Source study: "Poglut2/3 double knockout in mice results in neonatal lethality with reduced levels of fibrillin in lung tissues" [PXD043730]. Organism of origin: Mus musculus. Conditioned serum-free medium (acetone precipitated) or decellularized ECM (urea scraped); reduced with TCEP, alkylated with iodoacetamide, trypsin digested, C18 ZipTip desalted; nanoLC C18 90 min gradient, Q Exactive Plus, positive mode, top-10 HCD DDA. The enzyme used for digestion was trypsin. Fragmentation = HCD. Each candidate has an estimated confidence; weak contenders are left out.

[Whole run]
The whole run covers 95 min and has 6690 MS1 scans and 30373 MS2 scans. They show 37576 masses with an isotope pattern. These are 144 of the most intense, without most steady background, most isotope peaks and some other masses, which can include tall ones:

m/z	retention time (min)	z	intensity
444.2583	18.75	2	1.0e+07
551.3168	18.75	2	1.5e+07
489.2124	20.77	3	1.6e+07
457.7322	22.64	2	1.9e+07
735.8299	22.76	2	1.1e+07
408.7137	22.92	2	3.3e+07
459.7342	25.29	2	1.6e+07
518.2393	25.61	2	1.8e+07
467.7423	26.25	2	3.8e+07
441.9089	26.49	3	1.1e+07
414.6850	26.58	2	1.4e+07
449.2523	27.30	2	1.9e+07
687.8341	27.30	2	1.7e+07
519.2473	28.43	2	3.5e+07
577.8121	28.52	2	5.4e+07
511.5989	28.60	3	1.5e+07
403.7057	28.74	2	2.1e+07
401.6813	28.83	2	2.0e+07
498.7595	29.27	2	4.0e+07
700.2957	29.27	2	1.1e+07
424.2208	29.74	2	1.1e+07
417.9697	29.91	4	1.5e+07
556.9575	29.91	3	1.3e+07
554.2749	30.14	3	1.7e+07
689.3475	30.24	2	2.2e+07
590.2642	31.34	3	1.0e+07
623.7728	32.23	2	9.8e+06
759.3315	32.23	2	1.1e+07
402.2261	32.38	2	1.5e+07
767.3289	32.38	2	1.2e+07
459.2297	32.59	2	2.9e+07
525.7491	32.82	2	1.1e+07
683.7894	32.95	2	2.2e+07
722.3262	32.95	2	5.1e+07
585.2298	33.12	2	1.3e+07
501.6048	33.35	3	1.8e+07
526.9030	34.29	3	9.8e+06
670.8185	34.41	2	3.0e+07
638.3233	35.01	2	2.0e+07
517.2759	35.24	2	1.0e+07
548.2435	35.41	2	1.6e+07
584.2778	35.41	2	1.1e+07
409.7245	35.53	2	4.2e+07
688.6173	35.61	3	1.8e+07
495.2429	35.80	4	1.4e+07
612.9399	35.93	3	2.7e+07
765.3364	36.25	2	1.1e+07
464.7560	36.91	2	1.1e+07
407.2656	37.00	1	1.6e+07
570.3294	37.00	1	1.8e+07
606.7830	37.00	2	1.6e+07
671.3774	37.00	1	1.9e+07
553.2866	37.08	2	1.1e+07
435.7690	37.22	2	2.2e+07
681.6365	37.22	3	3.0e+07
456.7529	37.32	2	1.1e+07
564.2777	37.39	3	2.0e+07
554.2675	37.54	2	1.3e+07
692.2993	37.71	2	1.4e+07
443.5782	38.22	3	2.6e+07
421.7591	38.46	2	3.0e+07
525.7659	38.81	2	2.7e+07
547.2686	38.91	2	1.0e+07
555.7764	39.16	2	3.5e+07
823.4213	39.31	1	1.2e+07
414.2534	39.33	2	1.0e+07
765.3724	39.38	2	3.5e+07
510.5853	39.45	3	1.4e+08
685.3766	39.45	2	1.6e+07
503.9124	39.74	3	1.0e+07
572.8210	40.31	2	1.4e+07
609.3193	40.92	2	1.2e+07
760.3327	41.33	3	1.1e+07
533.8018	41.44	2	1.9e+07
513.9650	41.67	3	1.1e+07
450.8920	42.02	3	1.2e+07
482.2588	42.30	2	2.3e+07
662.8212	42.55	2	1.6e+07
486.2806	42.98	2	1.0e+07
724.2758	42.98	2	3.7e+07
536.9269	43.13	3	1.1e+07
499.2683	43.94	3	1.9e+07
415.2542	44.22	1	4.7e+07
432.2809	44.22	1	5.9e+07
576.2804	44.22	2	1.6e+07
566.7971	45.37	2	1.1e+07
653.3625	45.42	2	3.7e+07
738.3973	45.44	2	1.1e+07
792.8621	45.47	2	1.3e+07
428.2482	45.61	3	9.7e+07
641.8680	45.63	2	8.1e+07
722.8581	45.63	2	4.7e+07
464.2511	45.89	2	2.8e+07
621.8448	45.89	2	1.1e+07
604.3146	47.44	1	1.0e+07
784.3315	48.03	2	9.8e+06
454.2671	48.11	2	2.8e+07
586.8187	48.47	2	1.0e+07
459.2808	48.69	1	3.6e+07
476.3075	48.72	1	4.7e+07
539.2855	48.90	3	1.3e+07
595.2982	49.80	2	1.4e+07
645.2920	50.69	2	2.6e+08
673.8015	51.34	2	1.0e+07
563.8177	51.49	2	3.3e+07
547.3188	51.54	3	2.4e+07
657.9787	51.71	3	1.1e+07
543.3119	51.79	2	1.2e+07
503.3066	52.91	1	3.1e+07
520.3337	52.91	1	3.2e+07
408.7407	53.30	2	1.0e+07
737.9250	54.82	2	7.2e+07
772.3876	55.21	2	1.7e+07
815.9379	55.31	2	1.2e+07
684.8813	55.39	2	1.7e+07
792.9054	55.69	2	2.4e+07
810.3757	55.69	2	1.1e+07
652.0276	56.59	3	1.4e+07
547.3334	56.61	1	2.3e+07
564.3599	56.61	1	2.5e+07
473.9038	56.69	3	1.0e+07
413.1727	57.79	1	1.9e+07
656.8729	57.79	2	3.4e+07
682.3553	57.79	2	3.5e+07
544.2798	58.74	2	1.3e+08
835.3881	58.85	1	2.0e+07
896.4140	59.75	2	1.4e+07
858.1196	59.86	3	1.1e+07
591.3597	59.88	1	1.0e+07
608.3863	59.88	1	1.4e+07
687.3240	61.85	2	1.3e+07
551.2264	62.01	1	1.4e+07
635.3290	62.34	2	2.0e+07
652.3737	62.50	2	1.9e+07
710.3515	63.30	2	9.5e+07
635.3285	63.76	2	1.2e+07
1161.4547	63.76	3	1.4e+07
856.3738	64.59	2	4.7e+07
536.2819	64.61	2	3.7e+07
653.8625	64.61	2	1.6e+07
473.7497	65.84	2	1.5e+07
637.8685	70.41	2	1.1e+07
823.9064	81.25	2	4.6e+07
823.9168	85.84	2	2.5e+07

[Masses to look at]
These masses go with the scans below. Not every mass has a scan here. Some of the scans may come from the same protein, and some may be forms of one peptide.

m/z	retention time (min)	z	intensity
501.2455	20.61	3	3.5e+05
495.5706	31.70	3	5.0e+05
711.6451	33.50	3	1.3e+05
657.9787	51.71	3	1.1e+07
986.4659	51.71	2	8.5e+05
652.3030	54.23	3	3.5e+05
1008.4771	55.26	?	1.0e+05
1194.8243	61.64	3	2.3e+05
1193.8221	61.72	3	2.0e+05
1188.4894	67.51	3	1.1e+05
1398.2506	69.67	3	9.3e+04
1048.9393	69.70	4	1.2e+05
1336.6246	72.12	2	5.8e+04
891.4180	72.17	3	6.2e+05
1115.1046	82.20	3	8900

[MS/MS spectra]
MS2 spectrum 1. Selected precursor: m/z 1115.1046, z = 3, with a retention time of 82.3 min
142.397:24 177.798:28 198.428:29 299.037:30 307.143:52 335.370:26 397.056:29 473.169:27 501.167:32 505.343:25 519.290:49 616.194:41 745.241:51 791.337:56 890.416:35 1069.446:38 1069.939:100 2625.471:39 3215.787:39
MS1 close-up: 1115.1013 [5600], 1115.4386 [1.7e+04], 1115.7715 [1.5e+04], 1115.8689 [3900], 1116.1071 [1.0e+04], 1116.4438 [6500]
Labelled peaks: {"y_2 +C[Carbamidomethyl]K": 307.143, "y_6": 791.337, "y_7 +V": 890.416, "y_19^2+": 1069.446, "b_4": 501.167, "b_5 +D": 616.194, "b_6 +E": 745.241, "a_4": 473.169}
Shortlist:
1. C[Pyro-carbamidomethyl]EDIDEC[Carbamidomethyl]STIPGVC[Carbamidomethyl]DGGEC[Carbamidomethyl]TNTVSSYFC[Carbamidomethyl]K (very low)

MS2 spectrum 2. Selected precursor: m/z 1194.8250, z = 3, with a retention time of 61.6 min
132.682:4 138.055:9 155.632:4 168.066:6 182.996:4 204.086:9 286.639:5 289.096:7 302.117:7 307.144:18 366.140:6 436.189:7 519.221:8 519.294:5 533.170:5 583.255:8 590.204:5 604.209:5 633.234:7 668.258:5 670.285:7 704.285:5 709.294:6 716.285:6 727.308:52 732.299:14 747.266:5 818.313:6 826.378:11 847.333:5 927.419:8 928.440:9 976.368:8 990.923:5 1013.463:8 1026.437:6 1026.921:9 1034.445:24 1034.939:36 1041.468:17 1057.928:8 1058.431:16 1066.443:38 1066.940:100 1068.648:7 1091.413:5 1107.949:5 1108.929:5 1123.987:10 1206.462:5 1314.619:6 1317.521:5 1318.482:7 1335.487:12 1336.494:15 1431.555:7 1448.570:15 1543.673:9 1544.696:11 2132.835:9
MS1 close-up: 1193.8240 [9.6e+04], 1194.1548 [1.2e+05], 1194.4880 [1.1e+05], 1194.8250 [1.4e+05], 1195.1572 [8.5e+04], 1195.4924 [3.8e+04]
Labelled peaks: {"y_2 +C[Carbamidomethyl]K": 307.144, "y_3 +E": 436.189, "y_4 +F": 583.255, "y_5 +S": 670.285, "y_6 +G": 727.308, "y_7 +V": 826.378, "y_8 +T": 927.419, "y_9 +N": 1041.468, "y_19^2+": 1066.443, "b_6": 633.234, "b_7 +V": 732.299, "b_8 +D": 847.333, "b_9 +E": 976.368, "b_12 +C[Carbamidomethyl]QA": 1335.487, "b_13 +I": 1448.570, "y_6-H2O": 709.294, "y_19-NH3^2+": 1057.928, "b_12-NH3": 1318.482, "b_13-NH3": 1431.555, "internal GAC[Carbamidomethyl]": 289.096, "internal P[Oxidation]GM": 302.117, "internal DEC[Carbamidomethyl]Q": 533.170, "internal P[Oxidation]GMC[Carbamidomethyl]Q": 590.204, "y_19-NH3^2+ iso1": 1058.431, "y_19^2+ iso1": 1066.940, "b_12 iso1": 1336.494}
Shortlist:
1. TGAC[Carbamidomethyl]QDVDEC[Carbamidomethyl]QAIP[Oxidation]GMC[Carbamidomethyl]QGGNC[Carbamidomethyl]INTVGSFEC[Carbamidomethyl]K at M+3 (medium)
2. TGAC[Carbamidomethyl]QDVDEC[Carbamidomethyl]QAIPGM[Oxidation]C[Carbamidomethyl]QGGNC[Carbamidomethyl]INTVGSFEC[Carbamidomethyl]K at M+3 (very low)

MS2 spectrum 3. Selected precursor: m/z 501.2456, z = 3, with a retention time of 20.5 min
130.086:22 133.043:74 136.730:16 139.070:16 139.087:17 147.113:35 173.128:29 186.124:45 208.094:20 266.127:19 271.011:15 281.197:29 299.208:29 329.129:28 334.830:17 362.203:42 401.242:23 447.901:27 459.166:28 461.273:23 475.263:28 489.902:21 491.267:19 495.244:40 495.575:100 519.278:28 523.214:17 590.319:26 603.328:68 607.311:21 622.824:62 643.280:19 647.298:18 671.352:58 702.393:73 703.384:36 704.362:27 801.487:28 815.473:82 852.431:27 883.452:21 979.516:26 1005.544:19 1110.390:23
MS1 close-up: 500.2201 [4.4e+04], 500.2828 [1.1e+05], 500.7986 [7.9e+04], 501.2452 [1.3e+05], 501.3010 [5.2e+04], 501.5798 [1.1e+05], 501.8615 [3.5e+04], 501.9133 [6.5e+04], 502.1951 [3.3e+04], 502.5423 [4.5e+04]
Labelled peaks: {"y_1 +K": 147.113, "y_3 +SQ": 362.203, "y_4 +V": 461.273, "y_5 +E": 590.319, "y_6 +N": 704.362, "y_8 +KF": 979.516, "y_11^2+ +AGH": 622.824, "y_12^2+ +P": 671.352, "y_12^3+": 447.901, "b_3 +C[Carbamidomethyl]PA": 329.129, "b_5 +GH": 523.214, "y_1-NH3": 130.086, "a_1": 133.043, "prec-H2O^3+": 495.244, "prec-NH3^3+": 495.575, "internal AGH": 266.127}
Shortlist:
1. C[Carbamidomethyl]PAGHKFNEVSQK (high)
Further peaks fit a co-eluting peptide: GKLVQVNSR [z=2] - b_2 186.124, b_3 299.208, y_4 475.263, y_6 702.393, y_7 815.473

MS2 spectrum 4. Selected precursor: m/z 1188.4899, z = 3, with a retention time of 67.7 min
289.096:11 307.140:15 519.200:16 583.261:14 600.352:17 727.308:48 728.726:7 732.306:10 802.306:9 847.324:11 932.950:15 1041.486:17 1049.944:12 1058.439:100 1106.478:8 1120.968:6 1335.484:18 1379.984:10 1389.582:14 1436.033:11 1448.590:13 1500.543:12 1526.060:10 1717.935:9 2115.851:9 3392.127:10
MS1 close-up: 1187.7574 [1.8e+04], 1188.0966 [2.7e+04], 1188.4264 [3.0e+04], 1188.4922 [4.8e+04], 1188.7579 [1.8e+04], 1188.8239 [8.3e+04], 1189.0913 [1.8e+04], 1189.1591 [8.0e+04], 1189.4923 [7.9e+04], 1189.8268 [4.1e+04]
Labelled peaks: {"y_2 +C[Carbamidomethyl]K": 307.140, "y_4 +FE": 583.261, "y_6 +GS": 727.308, "y_9 +NTV": 1041.486, "y_19": 2115.851, "y_19^2+": 1058.439, "b_7": 732.306, "b_8 +D": 847.324, "b_12": 1335.484, "b_13 +I": 1448.590, "y_19-NH3^2+": 1049.944, "y_20-NH3^2+": 1106.478, "internal C[Carbamidomethyl]Q": 289.096}
Shortlist:
1. TGAC[Carbamidomethyl]QDVDEC[Carbamidomethyl]QAIPGMC[Carbamidomethyl]QGGNC[Carbamidomethyl]INTVGSFEC[Carbamidomethyl]K (fairly high)

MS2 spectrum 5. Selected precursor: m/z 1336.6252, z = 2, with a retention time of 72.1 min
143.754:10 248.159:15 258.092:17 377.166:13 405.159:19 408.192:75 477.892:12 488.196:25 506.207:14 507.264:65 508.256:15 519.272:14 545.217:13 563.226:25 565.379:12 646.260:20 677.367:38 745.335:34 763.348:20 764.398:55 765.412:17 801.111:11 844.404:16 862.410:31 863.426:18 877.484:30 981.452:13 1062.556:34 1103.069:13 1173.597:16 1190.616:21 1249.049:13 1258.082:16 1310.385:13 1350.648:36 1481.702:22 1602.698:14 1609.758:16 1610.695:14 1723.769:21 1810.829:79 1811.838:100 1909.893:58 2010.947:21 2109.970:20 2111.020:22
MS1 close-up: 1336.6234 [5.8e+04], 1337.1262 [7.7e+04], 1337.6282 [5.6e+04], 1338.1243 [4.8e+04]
Labelled peaks: {"y_2 +TK": 248.159, "y_3 +C[Carbamidomethyl]": 408.192, "y_4 +V": 507.264, "y_6 +GI": 677.367, "y_7 +S": 764.398, "y_8 +L": 877.484, "y_10 +GQ": 1062.556, "y_11 +Q": 1190.616, "y_12 +C[Carbamidomethyl]": 1350.648, "y_13 +M": 1481.702, "y_14 +Q": 1609.758, "y_15 +N": 1723.769, "y_16 +S": 1810.829, "y_17 +V": 1909.893, "y_19 +TV": 2109.970, "b_5": 563.226, "b_7 +TV": 763.348, "b_8 +V": 862.410, "b_14": 1610.695, "y_11-NH3": 1173.597, "y_22-NH3^2+": 1249.049, "b_5-H2O": 545.217, "b_6-H2O": 646.260, "b_7-H2O": 745.335, "b_8-H2O": 844.404, "internal PC[Carbamidomethyl]": 258.092, "internal PC[Carbamidomethyl]F": 405.159, "internal PC[Carbamidomethyl]FT": 506.207, "y_16 iso1": 1811.838}
Shortlist:
1. TGPC[Carbamidomethyl]FTVVSNQMC[Carbamidomethyl]QGQLSGIVC[Carbamidomethyl]TK (high)

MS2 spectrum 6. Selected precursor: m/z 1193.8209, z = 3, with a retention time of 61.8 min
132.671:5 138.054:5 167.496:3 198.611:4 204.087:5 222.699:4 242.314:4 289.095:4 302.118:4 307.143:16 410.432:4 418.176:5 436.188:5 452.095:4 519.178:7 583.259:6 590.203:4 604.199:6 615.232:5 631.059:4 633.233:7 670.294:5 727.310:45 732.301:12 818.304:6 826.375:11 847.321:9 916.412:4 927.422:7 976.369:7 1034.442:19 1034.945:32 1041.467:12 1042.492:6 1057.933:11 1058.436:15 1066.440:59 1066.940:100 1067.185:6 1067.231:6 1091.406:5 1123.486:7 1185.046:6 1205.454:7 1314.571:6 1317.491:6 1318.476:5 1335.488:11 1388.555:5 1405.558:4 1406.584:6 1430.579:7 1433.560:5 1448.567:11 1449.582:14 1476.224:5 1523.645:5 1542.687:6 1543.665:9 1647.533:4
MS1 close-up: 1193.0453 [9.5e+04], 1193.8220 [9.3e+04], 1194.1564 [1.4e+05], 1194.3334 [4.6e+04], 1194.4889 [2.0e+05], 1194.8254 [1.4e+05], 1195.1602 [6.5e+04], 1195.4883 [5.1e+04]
Compared with scan 4, the neutral mass is about 15.99 Da heavier. Shared peaks include scan 4's b_7, b_8, b_12, b_13, y_2, y_4, y_6 and y_9. Moved by the same mass, divided by the ion's charge: that scan's y_19^2+ to 1066.440.
Labelled peaks: {"y_2 +C[Carbamidomethyl]K": 307.143, "y_3 +E": 436.188, "y_4 +F": 583.259, "y_5 +S": 670.294, "y_6 +G": 727.310, "y_7 +V": 826.375, "y_8 +T": 927.422, "y_9 +N": 1041.467, "y_11 +C[Carbamidomethyl]I": 1314.571, "y_14 +GGN": 1542.687, "y_19^2+": 1066.440, "b_6": 633.233, "b_7 +V": 732.301, "b_8 +D": 847.321, "b_9 +E": 976.369, "b_12 +C[Carbamidomethyl]QA": 1335.488, "b_13 +I": 1448.567, "y_3-H2O": 418.176, "y_19-CH4SO^2+": 1034.442, "y_19-NH3^2+": 1057.933, "b_12-H2O": 1317.491, "b_12-NH3": 1318.476, "b_13-H2O": 1430.579, "internal C[Carbamidomethyl]Q": 289.095, "internal PGM[Oxidation]": 302.118, "internal PGM[Oxidation]C[Carbamidomethyl]Q": 590.203, "y_19-CH4SO^2+ iso1": 1034.945, "y_19-NH3^2+ iso1": 1058.436, "y_19^2+ iso1": 1066.940, "b_13 iso1": 1449.582}
Shortlist:
1. TGAC[Carbamidomethyl]QDVDEC[Carbamidomethyl]QAIPGM[Oxidation]C[Carbamidomethyl]QGGNC[Carbamidomethyl]INTVGSFEC[Carbamidomethyl]K (high)

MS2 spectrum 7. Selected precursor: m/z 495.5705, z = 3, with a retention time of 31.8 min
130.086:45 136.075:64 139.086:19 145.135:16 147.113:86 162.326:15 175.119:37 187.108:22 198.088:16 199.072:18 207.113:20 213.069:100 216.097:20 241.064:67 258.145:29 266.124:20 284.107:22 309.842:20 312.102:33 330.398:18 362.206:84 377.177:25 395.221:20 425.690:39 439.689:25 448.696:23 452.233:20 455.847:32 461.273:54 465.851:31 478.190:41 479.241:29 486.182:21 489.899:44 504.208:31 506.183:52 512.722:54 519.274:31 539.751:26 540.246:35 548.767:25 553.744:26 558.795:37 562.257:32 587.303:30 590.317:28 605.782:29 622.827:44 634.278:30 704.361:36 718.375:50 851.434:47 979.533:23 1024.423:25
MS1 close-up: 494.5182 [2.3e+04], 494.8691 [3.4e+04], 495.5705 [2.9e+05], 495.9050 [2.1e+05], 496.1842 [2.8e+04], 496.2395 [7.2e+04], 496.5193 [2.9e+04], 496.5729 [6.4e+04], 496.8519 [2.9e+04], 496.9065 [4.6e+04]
Compared with scan 3, the neutral mass is about 17.03 Da lighter. The peaks in common include scan 3's y_1, y_3, y_4, y_5, y_6, y_8 and y_11^2+. Moved by the same mass: scan 3's b_3 to 312.102, b_5 to 506.183.
Labelled peaks: {"y_1 +K": 147.113, "y_3 +SQ": 362.206, "y_4 +V": 461.273, "y_5 +E": 590.317, "y_6 +N": 704.361, "y_7 +F": 851.434, "y_8 +K": 979.533, "y_9^2+ +H": 558.795, "y_10^2+ +G": 587.303, "y_11^2+ +A": 622.827, "b_2 +C[Pyro-carbamidomethyl]P": 241.064, "b_3 +A": 312.102, "b_5 +GH": 506.183, "b_6 +K": 634.278, "b_9 +FNE": 1024.423, "b_9^2+": 512.722, "b_10^2+ +V": 562.257, "y_1-NH3": 130.086, "y_2-NH3": 258.145, "b_8-NH3^2+": 439.689, "b_9-NH3^2+": 504.208, "b_10-NH3^2+": 553.744, "a_2": 213.069, "a_3": 284.107, "a_5": 478.190, "prec-NH3^3+": 489.899, "internal VS": 187.108, "internal SQ-H2O": 198.088, "internal SQ": 216.097, "internal AGH": 266.124}
Shortlist:
1. C[Pyro-carbamidomethyl]PAGHKFNEVSQK (medium)

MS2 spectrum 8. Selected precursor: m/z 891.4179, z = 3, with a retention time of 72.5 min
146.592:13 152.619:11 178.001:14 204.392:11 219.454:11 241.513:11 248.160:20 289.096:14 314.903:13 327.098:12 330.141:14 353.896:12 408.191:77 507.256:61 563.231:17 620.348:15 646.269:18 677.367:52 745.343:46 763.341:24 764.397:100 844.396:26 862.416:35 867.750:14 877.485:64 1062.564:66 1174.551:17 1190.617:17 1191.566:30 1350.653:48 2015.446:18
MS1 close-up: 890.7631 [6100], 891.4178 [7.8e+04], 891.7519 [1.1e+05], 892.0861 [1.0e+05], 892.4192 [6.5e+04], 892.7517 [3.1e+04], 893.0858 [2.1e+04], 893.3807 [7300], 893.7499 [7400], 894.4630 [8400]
The same neutral mass as scan 5, at another charge and at about the same time. Recurring here: that scan's y_3, y_4, y_6, y_7, y_8, y_10, y_11 and y_12.
Labelled peaks: {"y_2 +TK": 248.160, "y_3 +C[Carbamidomethyl]": 408.191, "y_4 +V": 507.256, "y_5 +I": 620.348, "y_6 +G": 677.367, "y_7 +S": 764.397, "y_8 +L": 877.485, "y_10 +GQ": 1062.564, "y_11 +Q": 1190.617, "y_12 +C[Carbamidomethyl]": 1350.653, "b_5": 563.231, "b_7 +TV": 763.341, "b_8 +V": 862.416, "b_11 +SNQ": 1191.566, "b_6-H2O": 646.269, "b_7-H2O": 745.343, "b_8-H2O": 844.396, "internal C[Carbamidomethyl]Q": 289.096, "internal SNQ": 330.141}
Shortlist:
1. TGPC[Carbamidomethyl]FTVVSNQMC[Carbamidomethyl]QGQLSGIVC[Carbamidomethyl]TK (high)

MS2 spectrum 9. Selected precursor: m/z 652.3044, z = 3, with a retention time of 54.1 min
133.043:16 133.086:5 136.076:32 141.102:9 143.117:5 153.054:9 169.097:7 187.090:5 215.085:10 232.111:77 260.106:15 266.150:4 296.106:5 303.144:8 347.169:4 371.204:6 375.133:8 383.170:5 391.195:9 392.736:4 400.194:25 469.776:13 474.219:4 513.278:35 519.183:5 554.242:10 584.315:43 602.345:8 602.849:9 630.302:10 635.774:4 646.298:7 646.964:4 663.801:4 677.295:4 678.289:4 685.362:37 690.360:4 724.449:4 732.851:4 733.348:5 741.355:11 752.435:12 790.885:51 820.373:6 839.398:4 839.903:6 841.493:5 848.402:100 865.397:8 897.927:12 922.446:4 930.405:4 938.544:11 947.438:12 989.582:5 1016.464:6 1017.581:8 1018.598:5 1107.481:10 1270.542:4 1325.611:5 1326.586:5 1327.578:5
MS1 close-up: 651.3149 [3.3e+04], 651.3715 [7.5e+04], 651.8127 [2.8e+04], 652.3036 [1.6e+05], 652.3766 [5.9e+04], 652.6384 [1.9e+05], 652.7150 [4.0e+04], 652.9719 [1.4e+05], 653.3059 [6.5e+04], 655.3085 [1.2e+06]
Labelled peaks: {"y_4": 400.194, "y_5 +L": 513.278, "y_6 +A": 584.315, "y_7 +T": 685.362, "y_12": 1325.611, "y_13^2+ +R": 741.355, "y_14^2+ +V": 790.885, "y_15^2+ +D": 848.402, "y_16^2+ +V": 897.927, "b_2 +C[Carbamidomethyl]V": 260.106, "b_3 +D": 375.133, "b_5 +VR": 630.302, "b_8 +PGY": 947.438, "b_8^2+": 474.219, "b_9 +C[Carbamidomethyl]": 1107.481, "b_9^2+": 554.242, "b_10 +Y": 1270.542, "b_10^2+": 635.774, "y_4-NH3": 383.170, "y_13-NH3^2+": 732.851, "y_15-H2O^2+": 839.398, "b_8-NH3": 930.405, "b_11-H2O^2+": 677.295, "a_1": 133.043, "a_2": 232.111, "prec-H2O^3+": 646.298, "internal DVR": 371.204, "Imm-Y": 136.076, "y_13-NH3^2+ iso1": 733.348, "y_15-H2O^2+ iso1": 839.903}
Shortlist:
1. C[Carbamidomethyl]VDVRPGYC[Carbamidomethyl]YTALAN[Ammonia-loss]GR (medium)

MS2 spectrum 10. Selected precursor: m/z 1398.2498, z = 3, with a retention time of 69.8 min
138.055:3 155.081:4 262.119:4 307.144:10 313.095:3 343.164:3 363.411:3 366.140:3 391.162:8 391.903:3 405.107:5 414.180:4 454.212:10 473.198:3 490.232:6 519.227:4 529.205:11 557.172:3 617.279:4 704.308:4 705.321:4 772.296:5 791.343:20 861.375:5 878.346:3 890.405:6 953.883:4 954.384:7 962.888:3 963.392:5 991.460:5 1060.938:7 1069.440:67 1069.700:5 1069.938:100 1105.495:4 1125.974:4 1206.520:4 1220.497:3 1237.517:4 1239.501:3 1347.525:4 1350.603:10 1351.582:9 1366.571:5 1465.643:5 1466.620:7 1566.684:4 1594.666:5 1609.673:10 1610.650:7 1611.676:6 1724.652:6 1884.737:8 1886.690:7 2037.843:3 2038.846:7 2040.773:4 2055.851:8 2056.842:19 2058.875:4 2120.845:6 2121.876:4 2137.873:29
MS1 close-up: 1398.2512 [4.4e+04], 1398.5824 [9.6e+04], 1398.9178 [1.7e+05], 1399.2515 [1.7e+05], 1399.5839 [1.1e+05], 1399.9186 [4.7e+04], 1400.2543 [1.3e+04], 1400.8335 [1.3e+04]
Labelled peaks: {"y_2 +C[Carbamidomethyl]K": 307.144, "y_3 +F": 454.212, "y_4 +Y": 617.279, "y_5 +S": 704.308, "y_6 +S": 791.343, "y_7 +V": 890.405, "y_8 +T": 991.460, "y_9 +N": 1105.495, "y_11 +C[Carbamidomethyl]T": 1366.571, "y_14 +GGE": 1609.673, "y_16 +C[Carbamidomethyl]D": 1884.737, "y_19 +PGV": 2137.873, "y_19^2+": 1069.440, "y_20^2+ +I": 1125.974, "b_2 +FN": 262.119, "b_3 +E": 391.162, "b_4 +V": 490.232, "b_6 +SQ": 705.321, "b_10": 1237.517, "b_11 +I": 1350.603, "b_12 +D": 1465.643, "b_13 +E": 1594.666, "b_17": 2055.851, "y_19-NH3": 2120.845, "y_19-NH3^2+": 1060.938, "b_4-NH3": 473.198, "b_10-NH3": 1220.497, "b_16-H2O^2+": 962.888, "b_16-NH3^2+": 963.392, "b_17-H2O": 2037.843, "b_17-NH3": 2038.846, "a_13": 1566.684, "internal PG": 155.081, "internal NEV": 343.164, "internal C[Carbamidomethyl]ED": 405.107, "internal PGVC[Carbamidomethyl]": 414.180, "internal PGVC[Carbamidomethyl]D": 529.205, "y_19^2+ iso1": 1069.938, "b_17 iso1": 2056.842}
Shortlist:
1. FNEVSQKC[Carbamidomethyl]EDIDEC[Carbamidomethyl]STIPGVC[Carbamidomethyl]DGGEC[Carbamidomethyl]TNTVSSYFC[Carbamidomethyl]K (high)

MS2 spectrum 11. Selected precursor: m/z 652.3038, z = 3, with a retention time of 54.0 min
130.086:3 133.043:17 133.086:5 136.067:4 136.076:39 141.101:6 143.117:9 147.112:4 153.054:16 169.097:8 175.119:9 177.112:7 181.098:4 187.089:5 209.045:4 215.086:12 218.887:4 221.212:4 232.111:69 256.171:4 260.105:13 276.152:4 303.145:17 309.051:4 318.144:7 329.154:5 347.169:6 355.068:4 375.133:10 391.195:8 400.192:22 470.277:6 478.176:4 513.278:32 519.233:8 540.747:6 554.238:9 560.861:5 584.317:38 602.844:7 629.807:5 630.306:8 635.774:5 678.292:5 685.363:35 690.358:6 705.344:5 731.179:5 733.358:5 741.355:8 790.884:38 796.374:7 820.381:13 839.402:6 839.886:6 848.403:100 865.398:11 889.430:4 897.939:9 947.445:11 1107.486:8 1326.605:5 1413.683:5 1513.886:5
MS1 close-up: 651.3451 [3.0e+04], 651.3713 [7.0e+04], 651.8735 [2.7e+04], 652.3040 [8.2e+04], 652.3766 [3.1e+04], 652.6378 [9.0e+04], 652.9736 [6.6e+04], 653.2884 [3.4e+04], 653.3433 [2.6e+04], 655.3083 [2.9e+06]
Labelled peaks: {"y_1 +R": 175.119, "y_3 +N[Ammonia-loss]G": 329.154, "y_4 +A": 400.192, "y_5 +L": 513.278, "y_6 +A": 584.317, "y_7 +T": 685.363, "y_13^2+": 741.355, "y_14^2+ +V": 790.884, "y_15^2+ +D": 848.403, "y_16^2+ +V": 897.939, "b_2 +C[Carbamidomethyl]V": 260.105, "b_3 +D": 375.133, "b_5 +VR": 630.306, "b_8 +PGY": 947.445, "b_9 +C[Carbamidomethyl]": 1107.486, "b_9^2+": 554.238, "b_10^2+ +Y": 635.774, "y_15-H2O^2+": 839.402, "y_15-NH3^2+": 839.886, "y_16-NH3^2+": 889.430, "a_1": 133.043, "a_2": 232.111, "internal PGY": 318.144, "internal PGYC[Carbamidomethyl]": 478.176, "Imm-Y": 136.076}
Shortlist:
1. C[Carbamidomethyl]VDVRPGYC[Carbamidomethyl]YTALAN[Ammonia-loss]GR (medium)

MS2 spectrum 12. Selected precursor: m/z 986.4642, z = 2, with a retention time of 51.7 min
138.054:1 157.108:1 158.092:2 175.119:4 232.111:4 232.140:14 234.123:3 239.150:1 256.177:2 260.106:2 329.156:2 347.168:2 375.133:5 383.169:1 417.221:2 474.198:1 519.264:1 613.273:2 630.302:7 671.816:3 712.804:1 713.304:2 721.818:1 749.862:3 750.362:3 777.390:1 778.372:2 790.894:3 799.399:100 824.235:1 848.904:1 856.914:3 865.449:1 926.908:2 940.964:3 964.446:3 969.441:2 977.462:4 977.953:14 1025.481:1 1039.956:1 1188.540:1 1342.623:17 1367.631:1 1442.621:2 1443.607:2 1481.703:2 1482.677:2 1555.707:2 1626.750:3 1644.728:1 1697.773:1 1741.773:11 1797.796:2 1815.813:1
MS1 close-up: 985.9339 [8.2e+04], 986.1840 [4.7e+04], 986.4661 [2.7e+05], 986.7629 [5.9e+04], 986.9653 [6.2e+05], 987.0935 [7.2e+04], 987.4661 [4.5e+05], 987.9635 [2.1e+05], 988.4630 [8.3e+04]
Labelled peaks: {"y_1 +R": 175.119, "y_2 +G": 232.140, "y_4 +AN": 417.221, "y_8": 865.449, "y_9 +C[Carbamidomethyl]": 1025.481, "y_10 +Y": 1188.540, "y_12 +PG": 1342.623, "y_12^2+": 671.816, "y_13^2+ +R": 749.862, "y_14^2+ +V": 799.399, "y_15^2+ +D": 856.914, "b_2 +C[Carbamidomethyl]V": 260.106, "b_3 +D": 375.133, "b_4 +V": 474.198, "b_5 +R": 630.302, "b_12": 1442.621, "b_12^2+": 721.818, "b_13 +L": 1555.707, "b_14 +A": 1626.750, "b_16 +NG": 1797.796, "y_1-H2O": 157.108, "y_1-NH3": 158.092, "y_3-NH3": 329.156, "y_13-NH3": 1481.703, "y_14-NH3^2+": 790.894, "b_5-NH3": 613.273, "b_12-H2O^2+": 712.804, "b_12-NH3^2+": 713.304, "a_2": 232.111, "prec-H2O^2+": 977.462, "prec-NH3^2+": 977.953, "internal VR": 256.177, "y_13^2+ iso1": 750.362}
Shortlist:
1. C[Carbamidomethyl]VDVRPGYC[Carbamidomethyl]YTALANGR (high)

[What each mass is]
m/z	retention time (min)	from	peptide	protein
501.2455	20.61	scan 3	C[Carbamidomethyl]PAGHKFNEVSQK	Fbn1
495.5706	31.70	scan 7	C[Pyro-carbamidomethyl]PAGHKFNEVSQK (uncertain)	Fbn1, if the peptide is right
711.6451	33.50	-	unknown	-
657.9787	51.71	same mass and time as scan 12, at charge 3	C[Carbamidomethyl]VDVRPGYC[Carbamidomethyl]YTALANGR	Fbn1
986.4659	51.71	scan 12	C[Carbamidomethyl]VDVRPGYC[Carbamidomethyl]YTALANGR	Fbn1
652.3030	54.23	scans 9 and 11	C[Carbamidomethyl]VDVRPGYC[Carbamidomethyl]YTALAN[Ammonia-loss]GR (uncertain)	Fbn1, if the peptide is right
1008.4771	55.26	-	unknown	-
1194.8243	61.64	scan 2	TGAC[Carbamidomethyl]QDVDEC[Carbamidomethyl]QAIP[Oxidation]GMC[Carbamidomethyl]QGGNC[Carbamidomethyl]INTVGSFEC[Carbamidomethyl]K at M+3 (site uncertain)	Fbn1
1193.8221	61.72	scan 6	TGAC[Carbamidomethyl]QDVDEC[Carbamidomethyl]QAIPGM[Oxidation]C[Carbamidomethyl]QGGNC[Carbamidomethyl]INTVGSFEC[Carbamidomethyl]K	Fbn1
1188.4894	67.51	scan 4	TGAC[Carbamidomethyl]QDVDEC[Carbamidomethyl]QAIPGMC[Carbamidomethyl]QGGNC[Carbamidomethyl]INTVGSFEC[Carbamidomethyl]K	Fbn1
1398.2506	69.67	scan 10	FNEVSQKC[Carbamidomethyl]EDIDEC[Carbamidomethyl]STIPGVC[Carbamidomethyl]DGGEC[Carbamidomethyl]TNTVSSYFC[Carbamidomethyl]K	Fbn1
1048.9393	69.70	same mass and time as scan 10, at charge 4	FNEVSQKC[Carbamidomethyl]EDIDEC[Carbamidomethyl]STIPGVC[Carbamidomethyl]DGGEC[Carbamidomethyl]TNTVSSYFC[Carbamidomethyl]K	Fbn1
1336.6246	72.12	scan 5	TGPC[Carbamidomethyl]FTVVSNQMC[Carbamidomethyl]QGQLSGIVC[Carbamidomethyl]TK	Fbn1
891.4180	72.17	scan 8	TGPC[Carbamidomethyl]FTVVSNQMC[Carbamidomethyl]QGQLSGIVC[Carbamidomethyl]TK	Fbn1
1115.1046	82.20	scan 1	C[Pyro-carbamidomethyl]EDIDEC[Carbamidomethyl]STIPGVC[Carbamidomethyl]DGGEC[Carbamidomethyl]TNTVSSYFC[Carbamidomethyl]K (only a guess)	Fbn1, if the peptide is right

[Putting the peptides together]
- Scans 2, 3, 4, 5, 6, 8, 10 and 12: 5 peptides of Fibrillin-1 (Fbn1, Q61554). These scans cover residues 183-206, 241-314 and 328-344 of its 2873 residues. Scans 1, 7, 9 and 11 may belong here too.